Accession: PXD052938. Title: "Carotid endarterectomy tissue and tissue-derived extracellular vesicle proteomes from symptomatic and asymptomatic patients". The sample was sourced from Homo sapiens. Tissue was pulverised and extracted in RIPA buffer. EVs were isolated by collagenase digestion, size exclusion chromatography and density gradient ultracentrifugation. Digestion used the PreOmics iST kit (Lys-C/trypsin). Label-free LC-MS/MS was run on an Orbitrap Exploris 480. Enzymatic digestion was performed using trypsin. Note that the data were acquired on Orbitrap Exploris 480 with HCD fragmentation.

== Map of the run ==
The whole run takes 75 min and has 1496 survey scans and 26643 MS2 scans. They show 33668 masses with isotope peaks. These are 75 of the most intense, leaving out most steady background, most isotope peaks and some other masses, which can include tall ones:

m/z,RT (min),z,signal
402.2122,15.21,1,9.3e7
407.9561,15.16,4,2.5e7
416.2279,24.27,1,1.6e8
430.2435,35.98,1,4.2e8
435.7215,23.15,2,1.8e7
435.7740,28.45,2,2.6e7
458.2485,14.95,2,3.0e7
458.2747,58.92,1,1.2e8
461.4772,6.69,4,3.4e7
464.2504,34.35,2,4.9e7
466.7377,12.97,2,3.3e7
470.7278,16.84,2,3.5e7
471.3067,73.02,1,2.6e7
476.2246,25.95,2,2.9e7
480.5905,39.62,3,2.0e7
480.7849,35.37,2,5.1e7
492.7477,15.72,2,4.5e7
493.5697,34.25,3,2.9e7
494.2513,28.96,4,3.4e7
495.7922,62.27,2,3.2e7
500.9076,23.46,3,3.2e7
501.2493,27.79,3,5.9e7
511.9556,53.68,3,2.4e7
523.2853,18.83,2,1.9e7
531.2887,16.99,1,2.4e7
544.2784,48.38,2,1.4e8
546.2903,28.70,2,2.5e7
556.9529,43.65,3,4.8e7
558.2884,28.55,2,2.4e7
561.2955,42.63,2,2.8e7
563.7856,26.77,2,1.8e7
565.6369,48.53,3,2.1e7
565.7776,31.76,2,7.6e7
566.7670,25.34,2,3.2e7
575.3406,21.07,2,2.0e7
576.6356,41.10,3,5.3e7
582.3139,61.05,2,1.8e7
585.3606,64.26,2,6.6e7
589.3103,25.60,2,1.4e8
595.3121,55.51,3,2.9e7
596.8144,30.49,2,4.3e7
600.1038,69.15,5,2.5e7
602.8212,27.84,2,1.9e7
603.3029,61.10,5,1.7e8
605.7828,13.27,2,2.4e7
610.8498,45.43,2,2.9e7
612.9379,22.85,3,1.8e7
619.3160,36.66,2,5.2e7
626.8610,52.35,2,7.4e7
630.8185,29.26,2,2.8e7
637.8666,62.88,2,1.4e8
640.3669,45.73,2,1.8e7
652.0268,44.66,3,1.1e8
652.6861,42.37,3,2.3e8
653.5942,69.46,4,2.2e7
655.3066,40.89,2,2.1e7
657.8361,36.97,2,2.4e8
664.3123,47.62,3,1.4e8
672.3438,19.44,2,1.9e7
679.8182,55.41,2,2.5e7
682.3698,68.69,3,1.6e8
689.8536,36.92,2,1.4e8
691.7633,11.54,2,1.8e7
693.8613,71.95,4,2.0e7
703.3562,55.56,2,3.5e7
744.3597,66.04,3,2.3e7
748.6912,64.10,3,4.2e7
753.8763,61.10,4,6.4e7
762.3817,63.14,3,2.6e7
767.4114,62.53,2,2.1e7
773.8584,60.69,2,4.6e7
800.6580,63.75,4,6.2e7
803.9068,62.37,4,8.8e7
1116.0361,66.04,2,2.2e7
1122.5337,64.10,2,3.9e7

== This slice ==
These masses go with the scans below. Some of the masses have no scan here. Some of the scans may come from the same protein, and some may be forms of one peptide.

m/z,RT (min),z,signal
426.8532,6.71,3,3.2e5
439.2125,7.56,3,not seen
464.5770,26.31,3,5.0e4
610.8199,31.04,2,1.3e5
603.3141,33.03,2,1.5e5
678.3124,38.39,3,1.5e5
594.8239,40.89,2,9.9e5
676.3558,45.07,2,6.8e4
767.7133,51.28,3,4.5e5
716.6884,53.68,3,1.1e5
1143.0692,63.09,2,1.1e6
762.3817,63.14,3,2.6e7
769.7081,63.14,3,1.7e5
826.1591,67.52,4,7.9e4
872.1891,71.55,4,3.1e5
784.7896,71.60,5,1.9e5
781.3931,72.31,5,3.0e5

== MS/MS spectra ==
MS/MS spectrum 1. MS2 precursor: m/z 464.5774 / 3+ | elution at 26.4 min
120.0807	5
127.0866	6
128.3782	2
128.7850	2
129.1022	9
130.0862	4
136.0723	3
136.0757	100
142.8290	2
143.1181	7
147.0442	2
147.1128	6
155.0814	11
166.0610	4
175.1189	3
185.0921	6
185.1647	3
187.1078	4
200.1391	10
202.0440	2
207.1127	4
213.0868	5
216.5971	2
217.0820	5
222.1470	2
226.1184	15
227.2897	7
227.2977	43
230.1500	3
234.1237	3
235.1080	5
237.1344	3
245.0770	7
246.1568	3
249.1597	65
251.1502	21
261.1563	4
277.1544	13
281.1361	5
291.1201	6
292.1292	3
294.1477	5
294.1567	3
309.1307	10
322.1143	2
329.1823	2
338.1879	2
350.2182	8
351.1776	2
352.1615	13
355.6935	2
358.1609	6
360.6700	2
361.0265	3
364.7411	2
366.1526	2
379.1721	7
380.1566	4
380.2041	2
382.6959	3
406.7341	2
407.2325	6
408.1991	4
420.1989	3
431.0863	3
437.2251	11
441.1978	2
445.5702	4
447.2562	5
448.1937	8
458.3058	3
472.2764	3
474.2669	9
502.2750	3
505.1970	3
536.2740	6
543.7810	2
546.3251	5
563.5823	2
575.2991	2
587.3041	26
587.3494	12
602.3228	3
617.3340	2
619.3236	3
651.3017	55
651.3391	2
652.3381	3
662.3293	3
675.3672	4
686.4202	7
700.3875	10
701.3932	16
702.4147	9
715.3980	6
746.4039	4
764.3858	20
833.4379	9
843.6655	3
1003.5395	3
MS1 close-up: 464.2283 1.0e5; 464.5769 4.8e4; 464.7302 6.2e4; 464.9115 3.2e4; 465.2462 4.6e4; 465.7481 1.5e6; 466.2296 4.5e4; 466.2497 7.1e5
Annotated peaks:
- a2, 127.0866
- y1-H2O, 129.1022
- y1-NH3, 130.0862
- immonium Y, 136.0757
- y1, 147.1128
- b2, 155.0814
- b3, 226.1184
- y2, 261.1563
- AYG internal, 292.1292
- y5-H2O^2, 329.1823
- y5^2, 338.1879
- y12^3, 445.5702
- y3, 447.2562
- y9^2, 502.2750
- y4, 546.3251
- y10-NH3^2, 575.2991
- y11^2, 619.3236
- y5, 675.3672
- y6, 746.4039
- y7, 833.4379
- y9, 1003.5395
Ranking:
1) GPAYGLSAEVK[+58.0055]NK (75%)

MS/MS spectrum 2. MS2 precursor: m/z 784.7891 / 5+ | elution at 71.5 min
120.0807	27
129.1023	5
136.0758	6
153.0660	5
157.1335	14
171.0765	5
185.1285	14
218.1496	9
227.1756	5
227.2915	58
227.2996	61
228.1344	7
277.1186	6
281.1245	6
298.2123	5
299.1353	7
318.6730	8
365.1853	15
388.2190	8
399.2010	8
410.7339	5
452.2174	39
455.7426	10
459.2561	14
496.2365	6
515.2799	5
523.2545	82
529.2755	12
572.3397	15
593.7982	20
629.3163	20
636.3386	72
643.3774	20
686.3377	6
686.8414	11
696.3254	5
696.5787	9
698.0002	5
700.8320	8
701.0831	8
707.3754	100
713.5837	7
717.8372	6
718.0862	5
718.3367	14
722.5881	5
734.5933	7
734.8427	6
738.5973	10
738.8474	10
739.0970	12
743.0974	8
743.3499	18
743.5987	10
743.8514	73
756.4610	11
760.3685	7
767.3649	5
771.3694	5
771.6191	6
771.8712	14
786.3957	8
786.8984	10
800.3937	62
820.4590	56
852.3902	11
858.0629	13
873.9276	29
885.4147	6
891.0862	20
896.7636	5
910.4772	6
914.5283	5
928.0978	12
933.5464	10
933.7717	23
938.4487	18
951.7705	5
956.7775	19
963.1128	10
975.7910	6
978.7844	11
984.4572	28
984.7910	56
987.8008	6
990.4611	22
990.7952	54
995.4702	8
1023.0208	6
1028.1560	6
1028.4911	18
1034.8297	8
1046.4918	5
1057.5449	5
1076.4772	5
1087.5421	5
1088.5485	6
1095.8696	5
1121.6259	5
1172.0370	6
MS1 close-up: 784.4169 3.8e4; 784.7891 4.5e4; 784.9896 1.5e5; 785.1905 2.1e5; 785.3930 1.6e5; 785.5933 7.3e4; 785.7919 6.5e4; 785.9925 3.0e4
Annotated peaks:
- immonium F, 120.0807
- y1-H2O, 129.1023
- immonium Y, 136.0758
- LA-CO internal, 157.1335
- LA internal, 185.1285
- y2, 218.1496
- LL internal, 227.1756
- QV internal, 228.1344
- FE internal, 277.1186
- LLA internal, 298.2123
- y6^2, 318.6730
- y3, 365.1853
- y4-CH4SO, 388.2190
- b7^2, 399.2010
- y8^2, 410.7339
- y4, 452.2174
- b8^2, 455.7426
- y5-CH4SO, 459.2561
- b13^3, 496.2365
- y5, 523.2545
- b9^2, 529.2755
- y6-CH4SO, 572.3397
- b10^2, 593.7982
- b11^2, 629.3163
- y6, 636.3386
- y7-CH4SO, 643.3774
- b12^2, 686.3377
- y7, 707.3754
- b13-H2O^2, 734.8427
- b13^2, 743.8514
- y8-CH4SO, 756.4610
- b14^2, 800.3937
- y8, 820.4590
- b22^3, 858.0629
- b15^2, 873.9276
- b23^3, 891.0862
- b8, 910.4772
- y9, 933.5464
- b24^3, 933.7717
- b16^2, 938.4487
- b17^2, 995.4702
- y19^2, 1023.0208
- b9, 1057.5449
- y20^2, 1087.5421
- y11, 1121.6259
- b20^2, 1172.0370
Ranking:
1) YGVKPHDIFEANDLFENTN[+0.9840]HTQVQSTLLALASM[+15.9949]AK (55%)
2) YGVKPHDIFEANDLFEN[+0.9840]TNHTQVQSTLLALASM[+15.9949]AK (15%)
3) YGVKPHDIFEANDLFENTNHTQ[+0.9840]VQSTLLALASM[+15.9949]AK (10%)
4) YGVKPHDIFEANDLFENTNHTQVQ[+0.9840]STLLALASM[+15.9949]AK (10%)

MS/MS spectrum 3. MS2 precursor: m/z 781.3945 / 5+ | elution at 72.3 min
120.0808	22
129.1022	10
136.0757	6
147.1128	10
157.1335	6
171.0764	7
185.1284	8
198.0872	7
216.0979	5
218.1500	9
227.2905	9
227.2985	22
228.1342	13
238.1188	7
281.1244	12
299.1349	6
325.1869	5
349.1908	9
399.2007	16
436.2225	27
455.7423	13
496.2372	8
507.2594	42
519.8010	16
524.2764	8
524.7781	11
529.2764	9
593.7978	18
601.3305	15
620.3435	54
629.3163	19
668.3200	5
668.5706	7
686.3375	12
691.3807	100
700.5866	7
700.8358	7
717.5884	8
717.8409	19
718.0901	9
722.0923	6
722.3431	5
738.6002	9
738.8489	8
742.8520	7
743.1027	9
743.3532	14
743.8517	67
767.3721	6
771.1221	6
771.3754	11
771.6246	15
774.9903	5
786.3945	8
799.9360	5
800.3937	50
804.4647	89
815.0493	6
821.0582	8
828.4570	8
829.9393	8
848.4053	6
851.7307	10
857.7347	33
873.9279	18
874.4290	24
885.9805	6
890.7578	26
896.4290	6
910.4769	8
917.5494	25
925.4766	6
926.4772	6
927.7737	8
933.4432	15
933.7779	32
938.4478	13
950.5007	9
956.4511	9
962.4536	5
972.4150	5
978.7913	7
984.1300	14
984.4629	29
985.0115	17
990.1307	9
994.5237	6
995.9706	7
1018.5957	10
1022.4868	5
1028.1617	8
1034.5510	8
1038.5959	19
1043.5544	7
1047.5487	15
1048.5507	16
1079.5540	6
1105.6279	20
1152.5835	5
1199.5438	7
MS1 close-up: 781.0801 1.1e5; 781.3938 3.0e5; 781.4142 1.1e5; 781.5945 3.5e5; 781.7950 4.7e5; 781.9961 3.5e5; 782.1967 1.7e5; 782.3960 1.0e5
Annotated peaks:
- immonium F, 120.0808
- y1-H2O, 129.1022
- immonium Y, 136.0757
- y1, 147.1128
- LA-CO internal, 157.1335
- LA internal, 185.1284
- NT-H2O internal, 198.0872
- NT internal, 216.0979
- y2, 218.1500
- QV internal, 228.1342
- y3, 349.1908
- b7^2, 399.2007
- y4, 436.2225
- b8^2, 455.7423
- b13^3, 496.2372
- y5, 507.2594
- b9^2, 529.2764
- b10^2, 593.7978
- y6, 620.3435
- b11^2, 629.3163
- b12^2, 686.3375
- y7, 691.3807
- b13^2, 743.8517
- b14^2, 800.3937
- y8, 804.4647
- b21^3, 815.0493
- b22^3, 857.7347
- b15^2, 873.9279
- b15^2 isotope, 874.4290
- b23^3, 890.7578
- b8, 910.4769
- y9, 917.5494
- b24^3, 933.4432
- b24^3 isotope, 933.7779
- b16^2, 938.4478
- b25^3, 962.4536
- y10, 1018.5957
- y11, 1105.6279
- y21^2, 1152.5835
Ranking:
1) YGVKPHDIFEANDLFENTNHTQVQSTLLALASMAK (99%)

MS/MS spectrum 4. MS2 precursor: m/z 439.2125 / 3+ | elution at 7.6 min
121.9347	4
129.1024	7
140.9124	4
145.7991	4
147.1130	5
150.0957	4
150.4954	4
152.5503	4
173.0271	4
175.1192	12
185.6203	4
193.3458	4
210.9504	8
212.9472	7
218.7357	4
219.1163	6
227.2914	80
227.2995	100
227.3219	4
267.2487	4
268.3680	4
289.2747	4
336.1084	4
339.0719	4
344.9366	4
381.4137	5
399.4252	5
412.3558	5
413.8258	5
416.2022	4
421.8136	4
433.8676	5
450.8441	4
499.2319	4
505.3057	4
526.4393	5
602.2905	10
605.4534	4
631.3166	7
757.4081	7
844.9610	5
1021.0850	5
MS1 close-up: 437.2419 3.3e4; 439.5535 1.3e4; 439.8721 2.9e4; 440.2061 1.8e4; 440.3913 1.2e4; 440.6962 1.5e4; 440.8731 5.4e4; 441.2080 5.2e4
Annotated peaks: -
Ranking: no reliable match

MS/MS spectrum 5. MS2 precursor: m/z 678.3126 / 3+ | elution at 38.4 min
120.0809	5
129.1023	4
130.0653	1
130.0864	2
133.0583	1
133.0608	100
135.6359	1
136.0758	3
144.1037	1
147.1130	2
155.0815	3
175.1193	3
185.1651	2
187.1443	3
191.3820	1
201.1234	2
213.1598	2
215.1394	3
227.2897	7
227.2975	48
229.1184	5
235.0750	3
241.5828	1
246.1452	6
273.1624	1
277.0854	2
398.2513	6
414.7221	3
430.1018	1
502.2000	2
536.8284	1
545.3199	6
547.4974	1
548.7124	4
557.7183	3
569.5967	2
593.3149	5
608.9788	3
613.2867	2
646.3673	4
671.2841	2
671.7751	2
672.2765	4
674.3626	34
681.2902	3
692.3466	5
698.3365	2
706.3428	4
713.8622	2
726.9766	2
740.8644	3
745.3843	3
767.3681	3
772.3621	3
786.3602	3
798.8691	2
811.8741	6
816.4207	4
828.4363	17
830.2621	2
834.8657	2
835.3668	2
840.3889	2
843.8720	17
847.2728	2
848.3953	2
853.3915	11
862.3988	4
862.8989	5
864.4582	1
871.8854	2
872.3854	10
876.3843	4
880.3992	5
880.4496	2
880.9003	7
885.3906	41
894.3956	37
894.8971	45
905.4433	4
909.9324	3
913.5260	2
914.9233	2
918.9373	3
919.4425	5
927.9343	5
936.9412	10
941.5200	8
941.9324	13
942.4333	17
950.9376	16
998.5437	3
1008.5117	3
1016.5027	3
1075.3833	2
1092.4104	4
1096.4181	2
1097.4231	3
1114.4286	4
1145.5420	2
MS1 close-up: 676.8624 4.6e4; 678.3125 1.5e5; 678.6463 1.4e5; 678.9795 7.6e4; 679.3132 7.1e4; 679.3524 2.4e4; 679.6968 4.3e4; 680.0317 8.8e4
Annotated peaks:
- immonium F, 120.0809
- y1, 133.0608
- PG internal, 155.0815
- TL-CO internal, 187.1443
- TL internal, 215.1394
- y2-NH3, 229.1184
- y2, 246.1452
- b4^2, 273.1624
- M[+15.9949]E internal, 277.0854
- b3, 398.2513
- b7^2, 414.7221
- b4, 545.3199
- a5, 646.3673
- y12-H2O^2, 671.2841
- y12-NH3^2, 671.7751
- y12-NH3^2 isotope, 672.2765
- b5, 674.3626
- b12^2, 706.3428
- b13^2, 786.3602
- b7, 828.4363
- b14-H2O^2, 834.8657
- b14-NH3^2, 835.3668
- b14^2, 843.8720
- b15-H2O^2, 885.3906
- b15^2, 894.3956
- b15^2 isotope, 894.8971
- a8, 913.5260
- b8, 941.5200
- b16-H2O^2, 941.9324
- b16-NH3^2, 942.4333
- b16^2, 950.9376
- b9, 998.5437
- y9-NH3, 1075.3833
- y9, 1092.4104
Ranking:
1) RQIFEPGLGM[+15.9949]EHC[+57.0215]DTLN (98%)

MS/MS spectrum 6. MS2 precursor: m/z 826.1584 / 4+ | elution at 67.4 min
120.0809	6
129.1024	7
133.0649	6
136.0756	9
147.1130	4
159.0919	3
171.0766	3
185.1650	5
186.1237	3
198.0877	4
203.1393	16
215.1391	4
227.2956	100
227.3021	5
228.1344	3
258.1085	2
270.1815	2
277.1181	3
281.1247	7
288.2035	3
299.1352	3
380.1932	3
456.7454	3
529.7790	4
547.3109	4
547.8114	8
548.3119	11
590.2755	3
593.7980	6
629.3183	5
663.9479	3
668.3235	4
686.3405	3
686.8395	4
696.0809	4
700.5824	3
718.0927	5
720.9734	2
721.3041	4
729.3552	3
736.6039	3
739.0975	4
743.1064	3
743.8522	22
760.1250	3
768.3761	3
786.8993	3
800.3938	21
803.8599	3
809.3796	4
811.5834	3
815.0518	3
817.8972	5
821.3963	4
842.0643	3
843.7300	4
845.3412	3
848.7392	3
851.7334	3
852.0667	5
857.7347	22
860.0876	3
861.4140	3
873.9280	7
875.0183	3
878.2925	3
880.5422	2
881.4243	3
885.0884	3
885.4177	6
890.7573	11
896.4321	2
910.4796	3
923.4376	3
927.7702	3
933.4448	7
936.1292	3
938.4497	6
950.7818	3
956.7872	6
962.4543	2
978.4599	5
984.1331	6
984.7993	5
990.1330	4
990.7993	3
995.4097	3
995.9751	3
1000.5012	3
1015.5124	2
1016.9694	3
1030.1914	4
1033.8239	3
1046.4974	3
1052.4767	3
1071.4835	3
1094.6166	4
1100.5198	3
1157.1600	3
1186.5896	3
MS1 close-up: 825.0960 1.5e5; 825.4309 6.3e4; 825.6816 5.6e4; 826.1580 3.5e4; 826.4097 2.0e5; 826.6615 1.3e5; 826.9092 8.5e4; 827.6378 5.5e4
Compared with scan 3, this peptide measures about 601.33 Da lighter. Shared peaks include that scan's b14^2, b15^2, b16^2, b21^3, b22^3, b23^3, b24^3 and b25^3. Moved by the same mass: scan 3's y8 to 203.1393 (y2 here).
Annotated peaks:
- immonium F, 120.0809
- immonium Y, 136.0756
- y2, 203.1393
- b10^2, 593.7980
- b11^2, 629.3183
- b12^2, 686.3405
- b12^2 isotope, 686.8395
- b13^2, 743.8522
- b14^2, 800.3938
- b21^3, 815.0518
- b22^3, 857.7347
- b15^2, 873.9280
- b23^3, 890.7573
- b8, 910.4796
- b24^3, 933.4448
- b16^2, 938.4497
- b25^3, 962.4543
- b27^3, 1033.8239
- b10, 1186.5896
Ranking:
1) YGVKPHDIFEANDLFENTNHTQVQSTLLA (99%)

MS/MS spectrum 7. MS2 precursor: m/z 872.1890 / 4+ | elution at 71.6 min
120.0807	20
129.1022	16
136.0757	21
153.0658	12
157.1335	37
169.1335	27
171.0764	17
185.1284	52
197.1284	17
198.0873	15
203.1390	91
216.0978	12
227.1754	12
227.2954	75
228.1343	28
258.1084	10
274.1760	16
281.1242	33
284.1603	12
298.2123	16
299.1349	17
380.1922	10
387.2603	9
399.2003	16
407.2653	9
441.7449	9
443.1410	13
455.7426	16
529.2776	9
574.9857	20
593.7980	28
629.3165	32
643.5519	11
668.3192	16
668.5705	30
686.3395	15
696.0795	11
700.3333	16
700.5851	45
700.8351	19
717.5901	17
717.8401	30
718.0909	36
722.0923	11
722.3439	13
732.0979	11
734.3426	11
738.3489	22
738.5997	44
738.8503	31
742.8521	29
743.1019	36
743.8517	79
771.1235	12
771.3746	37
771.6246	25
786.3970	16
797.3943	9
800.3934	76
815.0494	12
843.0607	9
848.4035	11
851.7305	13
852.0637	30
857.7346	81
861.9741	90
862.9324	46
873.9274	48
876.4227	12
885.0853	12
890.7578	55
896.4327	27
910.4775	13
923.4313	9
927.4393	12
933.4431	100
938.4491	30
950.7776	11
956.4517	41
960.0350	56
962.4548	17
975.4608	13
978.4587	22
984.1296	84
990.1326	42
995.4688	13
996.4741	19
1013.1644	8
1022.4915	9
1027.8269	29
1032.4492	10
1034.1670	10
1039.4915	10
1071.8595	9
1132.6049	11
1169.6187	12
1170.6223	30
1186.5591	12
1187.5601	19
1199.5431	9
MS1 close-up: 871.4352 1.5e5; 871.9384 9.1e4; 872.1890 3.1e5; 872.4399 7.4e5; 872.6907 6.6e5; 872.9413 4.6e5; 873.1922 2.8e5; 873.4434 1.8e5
Against scan 6, the neutral mass is about 184.12 Da heavier. The peaks in common include scan 6's b15^2, b16^2, b21^3, b22^3, b23^3, b24^3, b25^3 and y2.
Annotated peaks:
- immonium F, 120.0807
- immonium Y, 136.0757
- y2-H2O, 185.1284
- y2, 203.1390
- y3, 274.1760
- LLA internal, 298.2123
- y4, 387.2603
- b7^2, 399.2003
- b8^2, 455.7426
- b9^2, 529.2776
- b10^2, 593.7980
- b11^2, 629.3165
- b12^2, 686.3395
- b13^2, 743.8517
- b7, 797.3943
- b14^2, 800.3934
- b21^3, 815.0494
- b22^3, 857.7346
- b15^2, 873.9274
- b23^3, 890.7578
- b8, 910.4775
- b24^3, 933.4431
- b16^2, 938.4491
- b25^3, 962.4548
- b17^2, 995.4688
Ranking:
1) YGVKPHDIFEANDLFENTNHTQVQSTLLALA (99%)

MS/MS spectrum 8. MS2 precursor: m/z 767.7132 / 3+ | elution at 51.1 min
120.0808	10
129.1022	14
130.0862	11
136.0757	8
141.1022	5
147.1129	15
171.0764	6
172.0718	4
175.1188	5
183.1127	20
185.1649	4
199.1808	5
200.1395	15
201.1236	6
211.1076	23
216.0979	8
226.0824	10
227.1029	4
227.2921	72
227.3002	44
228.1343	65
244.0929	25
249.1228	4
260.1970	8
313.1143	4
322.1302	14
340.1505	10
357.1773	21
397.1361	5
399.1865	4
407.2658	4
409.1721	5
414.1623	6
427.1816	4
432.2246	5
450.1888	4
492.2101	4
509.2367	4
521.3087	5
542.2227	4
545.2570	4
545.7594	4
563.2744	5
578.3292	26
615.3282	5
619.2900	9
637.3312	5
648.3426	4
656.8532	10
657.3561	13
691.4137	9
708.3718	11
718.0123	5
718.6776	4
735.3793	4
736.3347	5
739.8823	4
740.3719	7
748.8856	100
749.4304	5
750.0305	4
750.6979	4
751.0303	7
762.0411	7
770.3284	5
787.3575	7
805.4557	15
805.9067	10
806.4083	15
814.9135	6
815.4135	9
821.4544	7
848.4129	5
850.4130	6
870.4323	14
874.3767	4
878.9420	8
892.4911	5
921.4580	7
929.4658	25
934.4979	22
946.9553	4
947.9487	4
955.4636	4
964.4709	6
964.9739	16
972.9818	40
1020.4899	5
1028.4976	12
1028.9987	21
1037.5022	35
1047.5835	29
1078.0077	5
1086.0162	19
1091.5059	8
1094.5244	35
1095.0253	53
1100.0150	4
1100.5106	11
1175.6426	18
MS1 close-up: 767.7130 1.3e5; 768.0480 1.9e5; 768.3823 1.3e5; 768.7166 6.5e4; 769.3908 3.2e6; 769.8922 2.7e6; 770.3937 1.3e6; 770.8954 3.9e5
Annotated peaks:
- immonium F, 120.0808
- y1-H2O, 129.1022
- y1-NH3, 130.0862
- y1, 147.1129
- GN internal, 172.0718
- a2, 200.1395
- b2-NH3, 211.1076
- NE-CO internal, 216.0979
- NE-H2O internal, 226.0824
- b2, 228.1343
- NE internal, 244.0929
- y2, 260.1970
- b3-NH3, 340.1505
- b3, 357.1773
- y3, 407.2658
- b4-NH3, 427.1816
- IGNF internal, 432.2246
- y4, 521.3087
- b5, 545.2570
- y5, 578.3292
- y11-NH3^2, 648.3426
- y11^2, 656.8532
- y11^2 isotope, 657.3561
- y6, 691.4137
- y12-H2O^2, 748.8856
- p-NH3^3, 762.0411
- b7-NH3, 770.3284
- b7, 787.3575
- y7, 805.4557
- y13-H2O^2, 805.9067
- y13-H2O^2 isotope, 806.4083
- y13^2, 814.9135
- y13^2 isotope, 815.4135
- y14-NH3^2, 870.4323
- y14^2, 878.9420
- y15^2, 929.4658
- y8, 934.4979
- y16-NH3^2, 964.4709
- y16^2, 972.9818
- y17-H2O^2, 1028.4976
- y17-NH3^2, 1028.9987
- y17^2, 1037.5022
- y9, 1047.5835
- b18^2, 1078.0077
- y18-NH3^2, 1086.0162
- y18^2, 1094.5244
- y18^2 isotope, 1095.0253
- y10, 1175.6426
Ranking:
1) INESTQNW[+15.9949]HQLENIGNFIK (90%)

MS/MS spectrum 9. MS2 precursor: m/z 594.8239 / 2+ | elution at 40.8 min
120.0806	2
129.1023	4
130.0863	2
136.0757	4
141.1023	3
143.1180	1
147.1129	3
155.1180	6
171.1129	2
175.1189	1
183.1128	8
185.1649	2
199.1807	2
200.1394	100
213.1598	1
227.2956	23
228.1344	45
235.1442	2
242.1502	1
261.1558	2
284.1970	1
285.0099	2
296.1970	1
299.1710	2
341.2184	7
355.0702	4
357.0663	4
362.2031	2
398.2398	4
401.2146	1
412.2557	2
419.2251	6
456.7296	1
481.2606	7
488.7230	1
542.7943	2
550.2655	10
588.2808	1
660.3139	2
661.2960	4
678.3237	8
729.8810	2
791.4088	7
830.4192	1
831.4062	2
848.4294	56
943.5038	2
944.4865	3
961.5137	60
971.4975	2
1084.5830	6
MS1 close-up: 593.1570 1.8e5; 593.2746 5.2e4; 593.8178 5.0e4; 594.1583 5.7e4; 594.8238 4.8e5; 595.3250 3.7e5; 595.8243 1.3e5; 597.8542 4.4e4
Annotated peaks:
- y1-H2O, 129.1023
- y1-NH3, 130.0863
- IG-CO internal, 143.1180
- y1, 147.1129
- IG internal, 171.1129
- a2, 200.1394
- b2, 228.1344
- LQ internal, 242.1502
- y2, 261.1558
- IIG internal, 284.1970
- GLQ internal, 299.1710
- b3, 341.2184
- y3, 362.2031
- b4, 398.2398
- y4-H2O, 401.2146
- IGLQ internal, 412.2557
- y4, 419.2251
- y9^2, 481.2606
- y5, 550.2655
- y6-H2O, 660.3139
- y6-NH3, 661.2960
- y6, 678.3237
- y7, 791.4088
- y8-H2O, 830.4192
- y8-NH3, 831.4062
- y8, 848.4294
- y9-H2O, 943.5038
- y9-NH3, 944.4865
- y9, 961.5137
Ranking:
1) NIIGLQMGTNK (99%)

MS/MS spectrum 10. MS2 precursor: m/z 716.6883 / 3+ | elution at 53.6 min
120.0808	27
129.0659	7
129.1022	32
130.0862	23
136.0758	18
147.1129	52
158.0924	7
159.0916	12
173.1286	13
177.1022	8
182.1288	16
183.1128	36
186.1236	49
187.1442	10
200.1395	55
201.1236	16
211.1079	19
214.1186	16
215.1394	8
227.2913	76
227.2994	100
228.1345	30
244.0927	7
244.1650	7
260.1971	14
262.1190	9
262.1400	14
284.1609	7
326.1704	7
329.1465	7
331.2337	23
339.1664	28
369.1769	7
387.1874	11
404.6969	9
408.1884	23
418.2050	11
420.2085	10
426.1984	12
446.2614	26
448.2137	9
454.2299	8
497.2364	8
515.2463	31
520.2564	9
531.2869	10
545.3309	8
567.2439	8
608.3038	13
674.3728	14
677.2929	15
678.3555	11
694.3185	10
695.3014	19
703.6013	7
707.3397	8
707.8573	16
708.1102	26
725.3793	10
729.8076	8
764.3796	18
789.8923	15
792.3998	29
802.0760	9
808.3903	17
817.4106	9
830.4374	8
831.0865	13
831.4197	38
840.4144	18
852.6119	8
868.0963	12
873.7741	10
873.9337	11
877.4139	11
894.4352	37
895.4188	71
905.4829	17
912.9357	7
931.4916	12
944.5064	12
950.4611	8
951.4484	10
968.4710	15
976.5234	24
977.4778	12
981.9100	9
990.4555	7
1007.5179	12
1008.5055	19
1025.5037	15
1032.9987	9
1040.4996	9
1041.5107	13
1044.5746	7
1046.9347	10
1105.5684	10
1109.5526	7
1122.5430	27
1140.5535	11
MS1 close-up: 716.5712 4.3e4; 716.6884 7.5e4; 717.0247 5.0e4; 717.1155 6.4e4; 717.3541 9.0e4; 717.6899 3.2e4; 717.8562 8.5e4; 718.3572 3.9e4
Annotated peaks:
- y1-H2O, 129.1022
- y1-NH3, 130.0862
- y1, 147.1129
- a3, 244.1650
- y2, 262.1400
- PLD internal, 326.1704
- b4-H2O, 369.1769
- b4, 387.1874
- y7^2, 404.6969
- y4, 420.2085
- y8^2, 448.2137
- DQPL internal, 454.2299
- b5-H2O, 497.2364
- b5, 515.2463
- y5, 567.2439
- y6-H2O, 677.2929
- y6, 695.3014
- b7, 725.3793
- y7, 808.3903
- y15^2, 817.4106
- y8-CH4SO, 831.4197
- b8, 840.4144
- y8-H2O, 877.4139
- y8, 895.4188
- y9-CH4SO, 944.5064
- b9-H2O, 950.4611
- b9-NH3, 951.4484
- b9, 968.4710
- y9, 1008.5055
- y10, 1109.5526
- b11-H2O, 1122.5430
- b11, 1140.5535
Ranking:
1) LGTDQPLDQATISLQM[+15.9949]GTN[+0.9840]K (99%)

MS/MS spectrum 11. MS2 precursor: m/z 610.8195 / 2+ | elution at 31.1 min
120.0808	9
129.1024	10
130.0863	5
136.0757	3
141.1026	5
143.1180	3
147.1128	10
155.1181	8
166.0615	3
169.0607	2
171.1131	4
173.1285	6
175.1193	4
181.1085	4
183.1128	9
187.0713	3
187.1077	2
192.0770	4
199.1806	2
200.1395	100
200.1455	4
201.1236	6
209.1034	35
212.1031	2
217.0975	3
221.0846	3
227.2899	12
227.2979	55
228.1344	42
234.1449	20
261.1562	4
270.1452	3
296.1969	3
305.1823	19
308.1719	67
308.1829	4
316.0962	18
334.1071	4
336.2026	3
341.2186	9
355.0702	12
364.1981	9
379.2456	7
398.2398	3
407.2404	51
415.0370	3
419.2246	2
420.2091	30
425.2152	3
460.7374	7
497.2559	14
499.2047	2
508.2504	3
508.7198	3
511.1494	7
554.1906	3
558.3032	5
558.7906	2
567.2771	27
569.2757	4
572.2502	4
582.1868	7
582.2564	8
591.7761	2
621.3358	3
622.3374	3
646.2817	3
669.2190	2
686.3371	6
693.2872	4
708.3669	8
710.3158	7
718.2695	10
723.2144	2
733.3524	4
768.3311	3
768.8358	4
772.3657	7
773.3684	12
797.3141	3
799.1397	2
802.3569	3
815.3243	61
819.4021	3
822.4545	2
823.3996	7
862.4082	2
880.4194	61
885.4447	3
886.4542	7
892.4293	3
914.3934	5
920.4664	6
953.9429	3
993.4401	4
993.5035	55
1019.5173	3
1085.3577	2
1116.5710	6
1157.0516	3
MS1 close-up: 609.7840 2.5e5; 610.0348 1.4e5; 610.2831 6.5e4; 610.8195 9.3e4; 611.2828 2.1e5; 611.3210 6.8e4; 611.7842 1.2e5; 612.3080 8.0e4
Relative to scan 9, this peptide measures about 31.99 Da heavier. Recurring here: that scan's b2, b3, b4, y1, y2 and y4. Shifted by that mass: scan 9's y5 to 582.2564, y6 to 710.3158, y7 to 823.3996, y8 to 880.4194, y9 to 993.5035.
Annotated peaks:
- y1-H2O, 129.1024
- y1-NH3, 130.0863
- y1, 147.1128
- a2, 200.1395
- b2, 228.1344
- y2, 261.1562
- b3, 341.2186
- b4, 398.2398
- y4, 419.2246
- y9^2, 497.2559
- y5, 582.2564
- y6-NH3, 693.2872
- y6, 710.3158
- y7, 823.3996
- y8-H2O, 862.4082
- y8, 880.4194
- y9, 993.5035
Ranking:
1) NIIGLQM[+31.9898]GTNK (90%)

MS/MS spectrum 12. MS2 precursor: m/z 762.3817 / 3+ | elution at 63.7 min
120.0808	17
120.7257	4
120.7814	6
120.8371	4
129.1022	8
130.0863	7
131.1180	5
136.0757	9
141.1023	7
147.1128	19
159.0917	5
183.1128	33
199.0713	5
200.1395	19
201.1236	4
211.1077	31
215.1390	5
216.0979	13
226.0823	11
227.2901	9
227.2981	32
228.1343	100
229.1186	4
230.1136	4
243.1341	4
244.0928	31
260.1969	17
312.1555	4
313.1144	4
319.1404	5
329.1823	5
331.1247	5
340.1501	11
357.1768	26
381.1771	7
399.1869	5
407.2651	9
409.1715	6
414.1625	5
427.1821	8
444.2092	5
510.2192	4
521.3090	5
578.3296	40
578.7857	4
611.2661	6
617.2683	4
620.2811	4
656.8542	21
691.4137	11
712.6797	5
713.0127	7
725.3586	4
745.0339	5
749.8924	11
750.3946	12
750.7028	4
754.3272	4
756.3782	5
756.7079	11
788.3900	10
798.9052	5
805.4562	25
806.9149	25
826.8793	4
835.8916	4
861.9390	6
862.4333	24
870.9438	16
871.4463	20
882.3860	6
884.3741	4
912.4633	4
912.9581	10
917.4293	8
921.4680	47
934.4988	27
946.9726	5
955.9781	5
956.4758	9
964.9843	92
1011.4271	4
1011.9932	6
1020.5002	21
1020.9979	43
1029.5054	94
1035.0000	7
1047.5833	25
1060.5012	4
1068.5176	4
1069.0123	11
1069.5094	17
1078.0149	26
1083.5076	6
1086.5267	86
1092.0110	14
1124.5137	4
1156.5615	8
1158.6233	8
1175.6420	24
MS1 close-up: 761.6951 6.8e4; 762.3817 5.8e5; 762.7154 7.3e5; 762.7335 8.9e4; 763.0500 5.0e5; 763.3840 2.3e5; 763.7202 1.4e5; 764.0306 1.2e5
Compared with scan 8, the neutral mass is about 15.99 Da lighter. The peaks in common include that scan's y4, y5, y6, y7, y8, y9, y10 and y11^2. Moved by the same mass, divided by the ion's charge: scan 8's y13^2 to 806.9149, y14^2 to 870.9438, y15^2 to 921.4680, y16^2 to 964.9843, y17^2 to 1029.5054.
Annotated peaks:
- immonium F, 120.0808
- y1-H2O, 129.1022
- y1-NH3, 130.0863
- y1, 147.1128
- immonium W, 159.0917
- a2, 200.1395
- b2-NH3, 211.1077
- LE-CO internal, 215.1390
- NE-CO internal, 216.0979
- NE-H2O internal, 226.0823
- b2, 228.1343
- TQ internal, 230.1136
- LE internal, 243.1341
- NE internal, 244.0928
- y2, 260.1969
- NES-H2O internal, 313.1144
- GNF internal, 319.1404
- a3, 329.1823
- NES internal, 331.1247
- b3-NH3, 340.1501
- b3, 357.1768
- y3, 407.2651
- b4-NH3, 427.1821
- b4, 444.2092
- y4, 521.3090
- y5, 578.3296
- b10-NH3^2, 611.2661
- y11^2, 656.8542
- y6, 691.4137
- y12^2, 749.8924
- y12^2 isotope, 750.3946
- p-H2O^3, 756.3782
- p-NH3^3, 756.7079
- y7, 805.4562
- y13^2, 806.9149
- y14-H2O^2, 861.9390
- y14-NH3^2, 862.4333
- y14^2, 870.9438
- y14^2 isotope, 871.4463
- y15-H2O^2, 912.4633
- y15-NH3^2, 912.9581
- y15^2, 921.4680
- y8, 934.4988
- y16-H2O^2, 955.9781
- y16-NH3^2, 956.4758
- y16^2, 964.9843
- y17-H2O^2, 1020.5002
- y17-NH3^2, 1020.9979
- y17^2, 1029.5054
- y9, 1047.5833
- y18-NH3^2, 1078.0149
- y18^2, 1086.5267
- y10-NH3, 1158.6233
- y10, 1175.6420
Ranking:
1) INESTQNWHQLENIGNFIK (99%)

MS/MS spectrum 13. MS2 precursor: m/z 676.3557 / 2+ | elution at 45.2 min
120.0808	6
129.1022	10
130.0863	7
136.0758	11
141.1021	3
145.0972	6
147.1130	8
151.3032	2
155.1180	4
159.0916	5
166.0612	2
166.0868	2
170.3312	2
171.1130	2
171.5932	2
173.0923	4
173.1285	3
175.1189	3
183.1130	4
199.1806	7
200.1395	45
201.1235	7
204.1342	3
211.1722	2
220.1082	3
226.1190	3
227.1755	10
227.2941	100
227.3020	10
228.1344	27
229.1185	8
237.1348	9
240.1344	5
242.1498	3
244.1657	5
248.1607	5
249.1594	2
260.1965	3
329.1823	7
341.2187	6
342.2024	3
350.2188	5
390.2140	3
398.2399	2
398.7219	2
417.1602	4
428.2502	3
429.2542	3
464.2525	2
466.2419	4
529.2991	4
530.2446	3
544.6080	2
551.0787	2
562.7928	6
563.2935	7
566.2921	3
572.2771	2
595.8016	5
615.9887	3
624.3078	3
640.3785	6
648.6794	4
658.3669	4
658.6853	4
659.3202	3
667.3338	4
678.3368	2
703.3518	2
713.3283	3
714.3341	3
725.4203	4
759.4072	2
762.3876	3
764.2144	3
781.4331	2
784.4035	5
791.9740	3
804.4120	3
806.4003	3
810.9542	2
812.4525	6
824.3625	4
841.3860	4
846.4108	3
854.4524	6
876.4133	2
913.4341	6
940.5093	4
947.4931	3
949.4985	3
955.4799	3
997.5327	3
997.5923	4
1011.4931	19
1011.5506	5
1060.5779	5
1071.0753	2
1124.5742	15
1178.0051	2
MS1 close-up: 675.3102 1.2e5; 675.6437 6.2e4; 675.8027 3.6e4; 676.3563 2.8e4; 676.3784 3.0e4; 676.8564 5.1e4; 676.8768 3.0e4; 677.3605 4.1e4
Against scan 9, the neutral mass is about 163.06 Da heavier. Shared peaks include scan 9's b2, b3 and b4. Shifted by that mass, divided by the ion's charge: that scan's y5 to 713.3283 (y6 here), y6 to 841.3860 (y7 here), y8 to 1011.4931 (y9 here), y9 to 1124.5742 (y10 here), y9^2 to 562.7928 (y10^2 here).
Annotated peaks:
- immonium F, 120.0808
- y1, 166.0868
- a2, 200.1395
- b2, 228.1344
- b3, 341.2187
- y3-H2O, 390.2140
- b4, 398.2399
- y10^2, 562.7928
- y10^2 isotope, 563.2935
- y5, 566.2921
- y6, 713.3283
- y7-NH3, 824.3625
- y7, 841.3860
- y9-CH4SO, 947.4931
- y9, 1011.4931
- y10-CH4SO, 1060.5779
- y10, 1124.5742
Ranking:
1) NIIGLQM[+15.9949]GTNKF (99%)

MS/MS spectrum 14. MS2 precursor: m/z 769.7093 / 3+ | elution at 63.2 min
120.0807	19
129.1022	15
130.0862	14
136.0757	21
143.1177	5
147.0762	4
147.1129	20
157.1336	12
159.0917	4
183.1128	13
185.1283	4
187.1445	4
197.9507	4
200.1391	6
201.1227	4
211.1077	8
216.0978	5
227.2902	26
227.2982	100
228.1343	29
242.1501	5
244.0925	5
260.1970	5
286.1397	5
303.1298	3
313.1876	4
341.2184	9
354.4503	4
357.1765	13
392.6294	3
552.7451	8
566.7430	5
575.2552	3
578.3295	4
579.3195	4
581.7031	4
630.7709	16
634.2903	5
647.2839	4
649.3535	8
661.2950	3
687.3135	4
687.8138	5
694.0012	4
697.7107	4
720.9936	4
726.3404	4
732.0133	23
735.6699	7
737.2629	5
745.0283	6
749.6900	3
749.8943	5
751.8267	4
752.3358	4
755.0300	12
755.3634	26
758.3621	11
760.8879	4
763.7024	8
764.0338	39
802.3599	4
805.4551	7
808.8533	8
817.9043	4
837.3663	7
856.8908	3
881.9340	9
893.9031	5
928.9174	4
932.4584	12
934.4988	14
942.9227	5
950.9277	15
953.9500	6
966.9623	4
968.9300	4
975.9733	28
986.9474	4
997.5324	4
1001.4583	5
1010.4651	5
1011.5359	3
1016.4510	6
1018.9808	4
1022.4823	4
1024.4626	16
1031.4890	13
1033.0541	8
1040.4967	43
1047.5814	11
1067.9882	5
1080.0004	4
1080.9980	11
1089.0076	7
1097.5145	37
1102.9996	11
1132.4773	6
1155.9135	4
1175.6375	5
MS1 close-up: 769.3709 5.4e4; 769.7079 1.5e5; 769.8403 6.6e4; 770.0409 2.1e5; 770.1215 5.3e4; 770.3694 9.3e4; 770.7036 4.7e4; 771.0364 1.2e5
Annotated peaks: -
Ranking: not identified

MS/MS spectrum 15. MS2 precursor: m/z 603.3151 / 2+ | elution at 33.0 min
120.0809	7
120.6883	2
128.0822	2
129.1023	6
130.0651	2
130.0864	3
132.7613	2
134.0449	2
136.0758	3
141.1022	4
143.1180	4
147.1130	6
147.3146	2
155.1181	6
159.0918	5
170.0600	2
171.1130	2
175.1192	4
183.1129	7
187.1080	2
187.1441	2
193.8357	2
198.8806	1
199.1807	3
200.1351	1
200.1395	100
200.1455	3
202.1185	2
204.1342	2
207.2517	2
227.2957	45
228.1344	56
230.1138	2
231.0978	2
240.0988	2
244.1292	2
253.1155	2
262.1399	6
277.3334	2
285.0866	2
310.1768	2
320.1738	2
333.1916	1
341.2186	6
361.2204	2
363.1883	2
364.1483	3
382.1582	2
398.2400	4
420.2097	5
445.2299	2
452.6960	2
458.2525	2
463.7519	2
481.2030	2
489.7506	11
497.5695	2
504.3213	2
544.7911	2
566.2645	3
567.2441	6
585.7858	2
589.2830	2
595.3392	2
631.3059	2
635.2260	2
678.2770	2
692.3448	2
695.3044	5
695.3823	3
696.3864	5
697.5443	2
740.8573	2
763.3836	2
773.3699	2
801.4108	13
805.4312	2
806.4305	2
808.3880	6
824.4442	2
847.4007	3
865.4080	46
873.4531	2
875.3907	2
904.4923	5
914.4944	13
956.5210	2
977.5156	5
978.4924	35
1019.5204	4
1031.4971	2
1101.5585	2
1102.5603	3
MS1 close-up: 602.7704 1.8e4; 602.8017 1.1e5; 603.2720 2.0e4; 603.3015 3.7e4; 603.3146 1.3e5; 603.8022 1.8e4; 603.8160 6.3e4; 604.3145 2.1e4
Compared with scan 9, the neutral mass is about 16.98 Da heavier. Shared peaks include that scan's b2, b3, b4 and y1. Shifted by that mass: scan 9's y5 to 567.2441, y6 to 695.3044, y7 to 808.3880, y8 to 865.4080, y9 to 978.4924.
Annotated peaks:
- y1-H2O, 129.1023
- y1-NH3, 130.0864
- IG-CO internal, 143.1180
- y1, 147.1130
- IG internal, 171.1130
- a2, 200.1395
- b2, 228.1344
- y2-H2O, 244.1292
- y2, 262.1399
- b3, 341.2186
- y3, 363.1883
- b4, 398.2400
- y4, 420.2097
- y9^2, 489.7506
- y5, 567.2441
- y6-CH4SO, 631.3059
- y6-NH3, 678.2770
- y6, 695.3044
- y8-CH4SO, 801.4108
- y7, 808.3880
- y8-H2O, 847.4007
- y8, 865.4080
- y9-CH4SO, 914.4944
- y9, 978.4924
Ranking:
1) NIIGLQM[+15.9949]GTN[+0.9840]K (99%)

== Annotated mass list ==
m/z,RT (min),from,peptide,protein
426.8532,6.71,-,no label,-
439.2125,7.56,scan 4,no label,-
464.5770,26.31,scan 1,GPAYGLSAEVK[+58.0055]NK (uncertain),"CNN1, if the peptide is right"
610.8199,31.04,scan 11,NIIGLQM[+31.9898]GTNK,CNN1
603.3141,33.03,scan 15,NIIGLQM[+15.9949]GTN[+0.9840]K,CNN1
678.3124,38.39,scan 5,RQIFEPGLGM[+15.9949]EHC[+57.0215]DTLN,CNN1
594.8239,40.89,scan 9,NIIGLQMGTNK,CNN1
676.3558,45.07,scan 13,NIIGLQM[+15.9949]GTNKF,CNN1
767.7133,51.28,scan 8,INESTQNW[+15.9949]HQLENIGNFIK,CNN1
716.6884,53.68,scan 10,LGTDQPLDQATISLQM[+15.9949]GTN[+0.9840]K,CNN1
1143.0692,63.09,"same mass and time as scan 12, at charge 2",INESTQNWHQLENIGNFIK,CNN1
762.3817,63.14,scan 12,INESTQNWHQLENIGNFIK,CNN1
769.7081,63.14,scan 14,no label,-
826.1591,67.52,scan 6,YGVKPHDIFEANDLFENTNHTQVQSTLLA,CNN1
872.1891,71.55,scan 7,YGVKPHDIFEANDLFENTNHTQVQSTLLALA,CNN1
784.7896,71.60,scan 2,YGVKPHDIFEANDLFENTN[+0.9840]HTQVQSTLLALASM[+15.9949]AK (site uncertain),CNN1
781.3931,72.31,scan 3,YGVKPHDIFEANDLFENTNHTQVQSTLLALASMAK,CNN1

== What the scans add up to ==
- Scans 2, 3, 5, 6, 7, 8, 9, 10, 11, 12, 13 and 15: 8 peptides of Calponin-1 (CNN1, P51911). These scans cover residues 75-93, 98-132, 162-173, 193-212 and 226-242 of its 297 residues. Scan 1 may belong here too.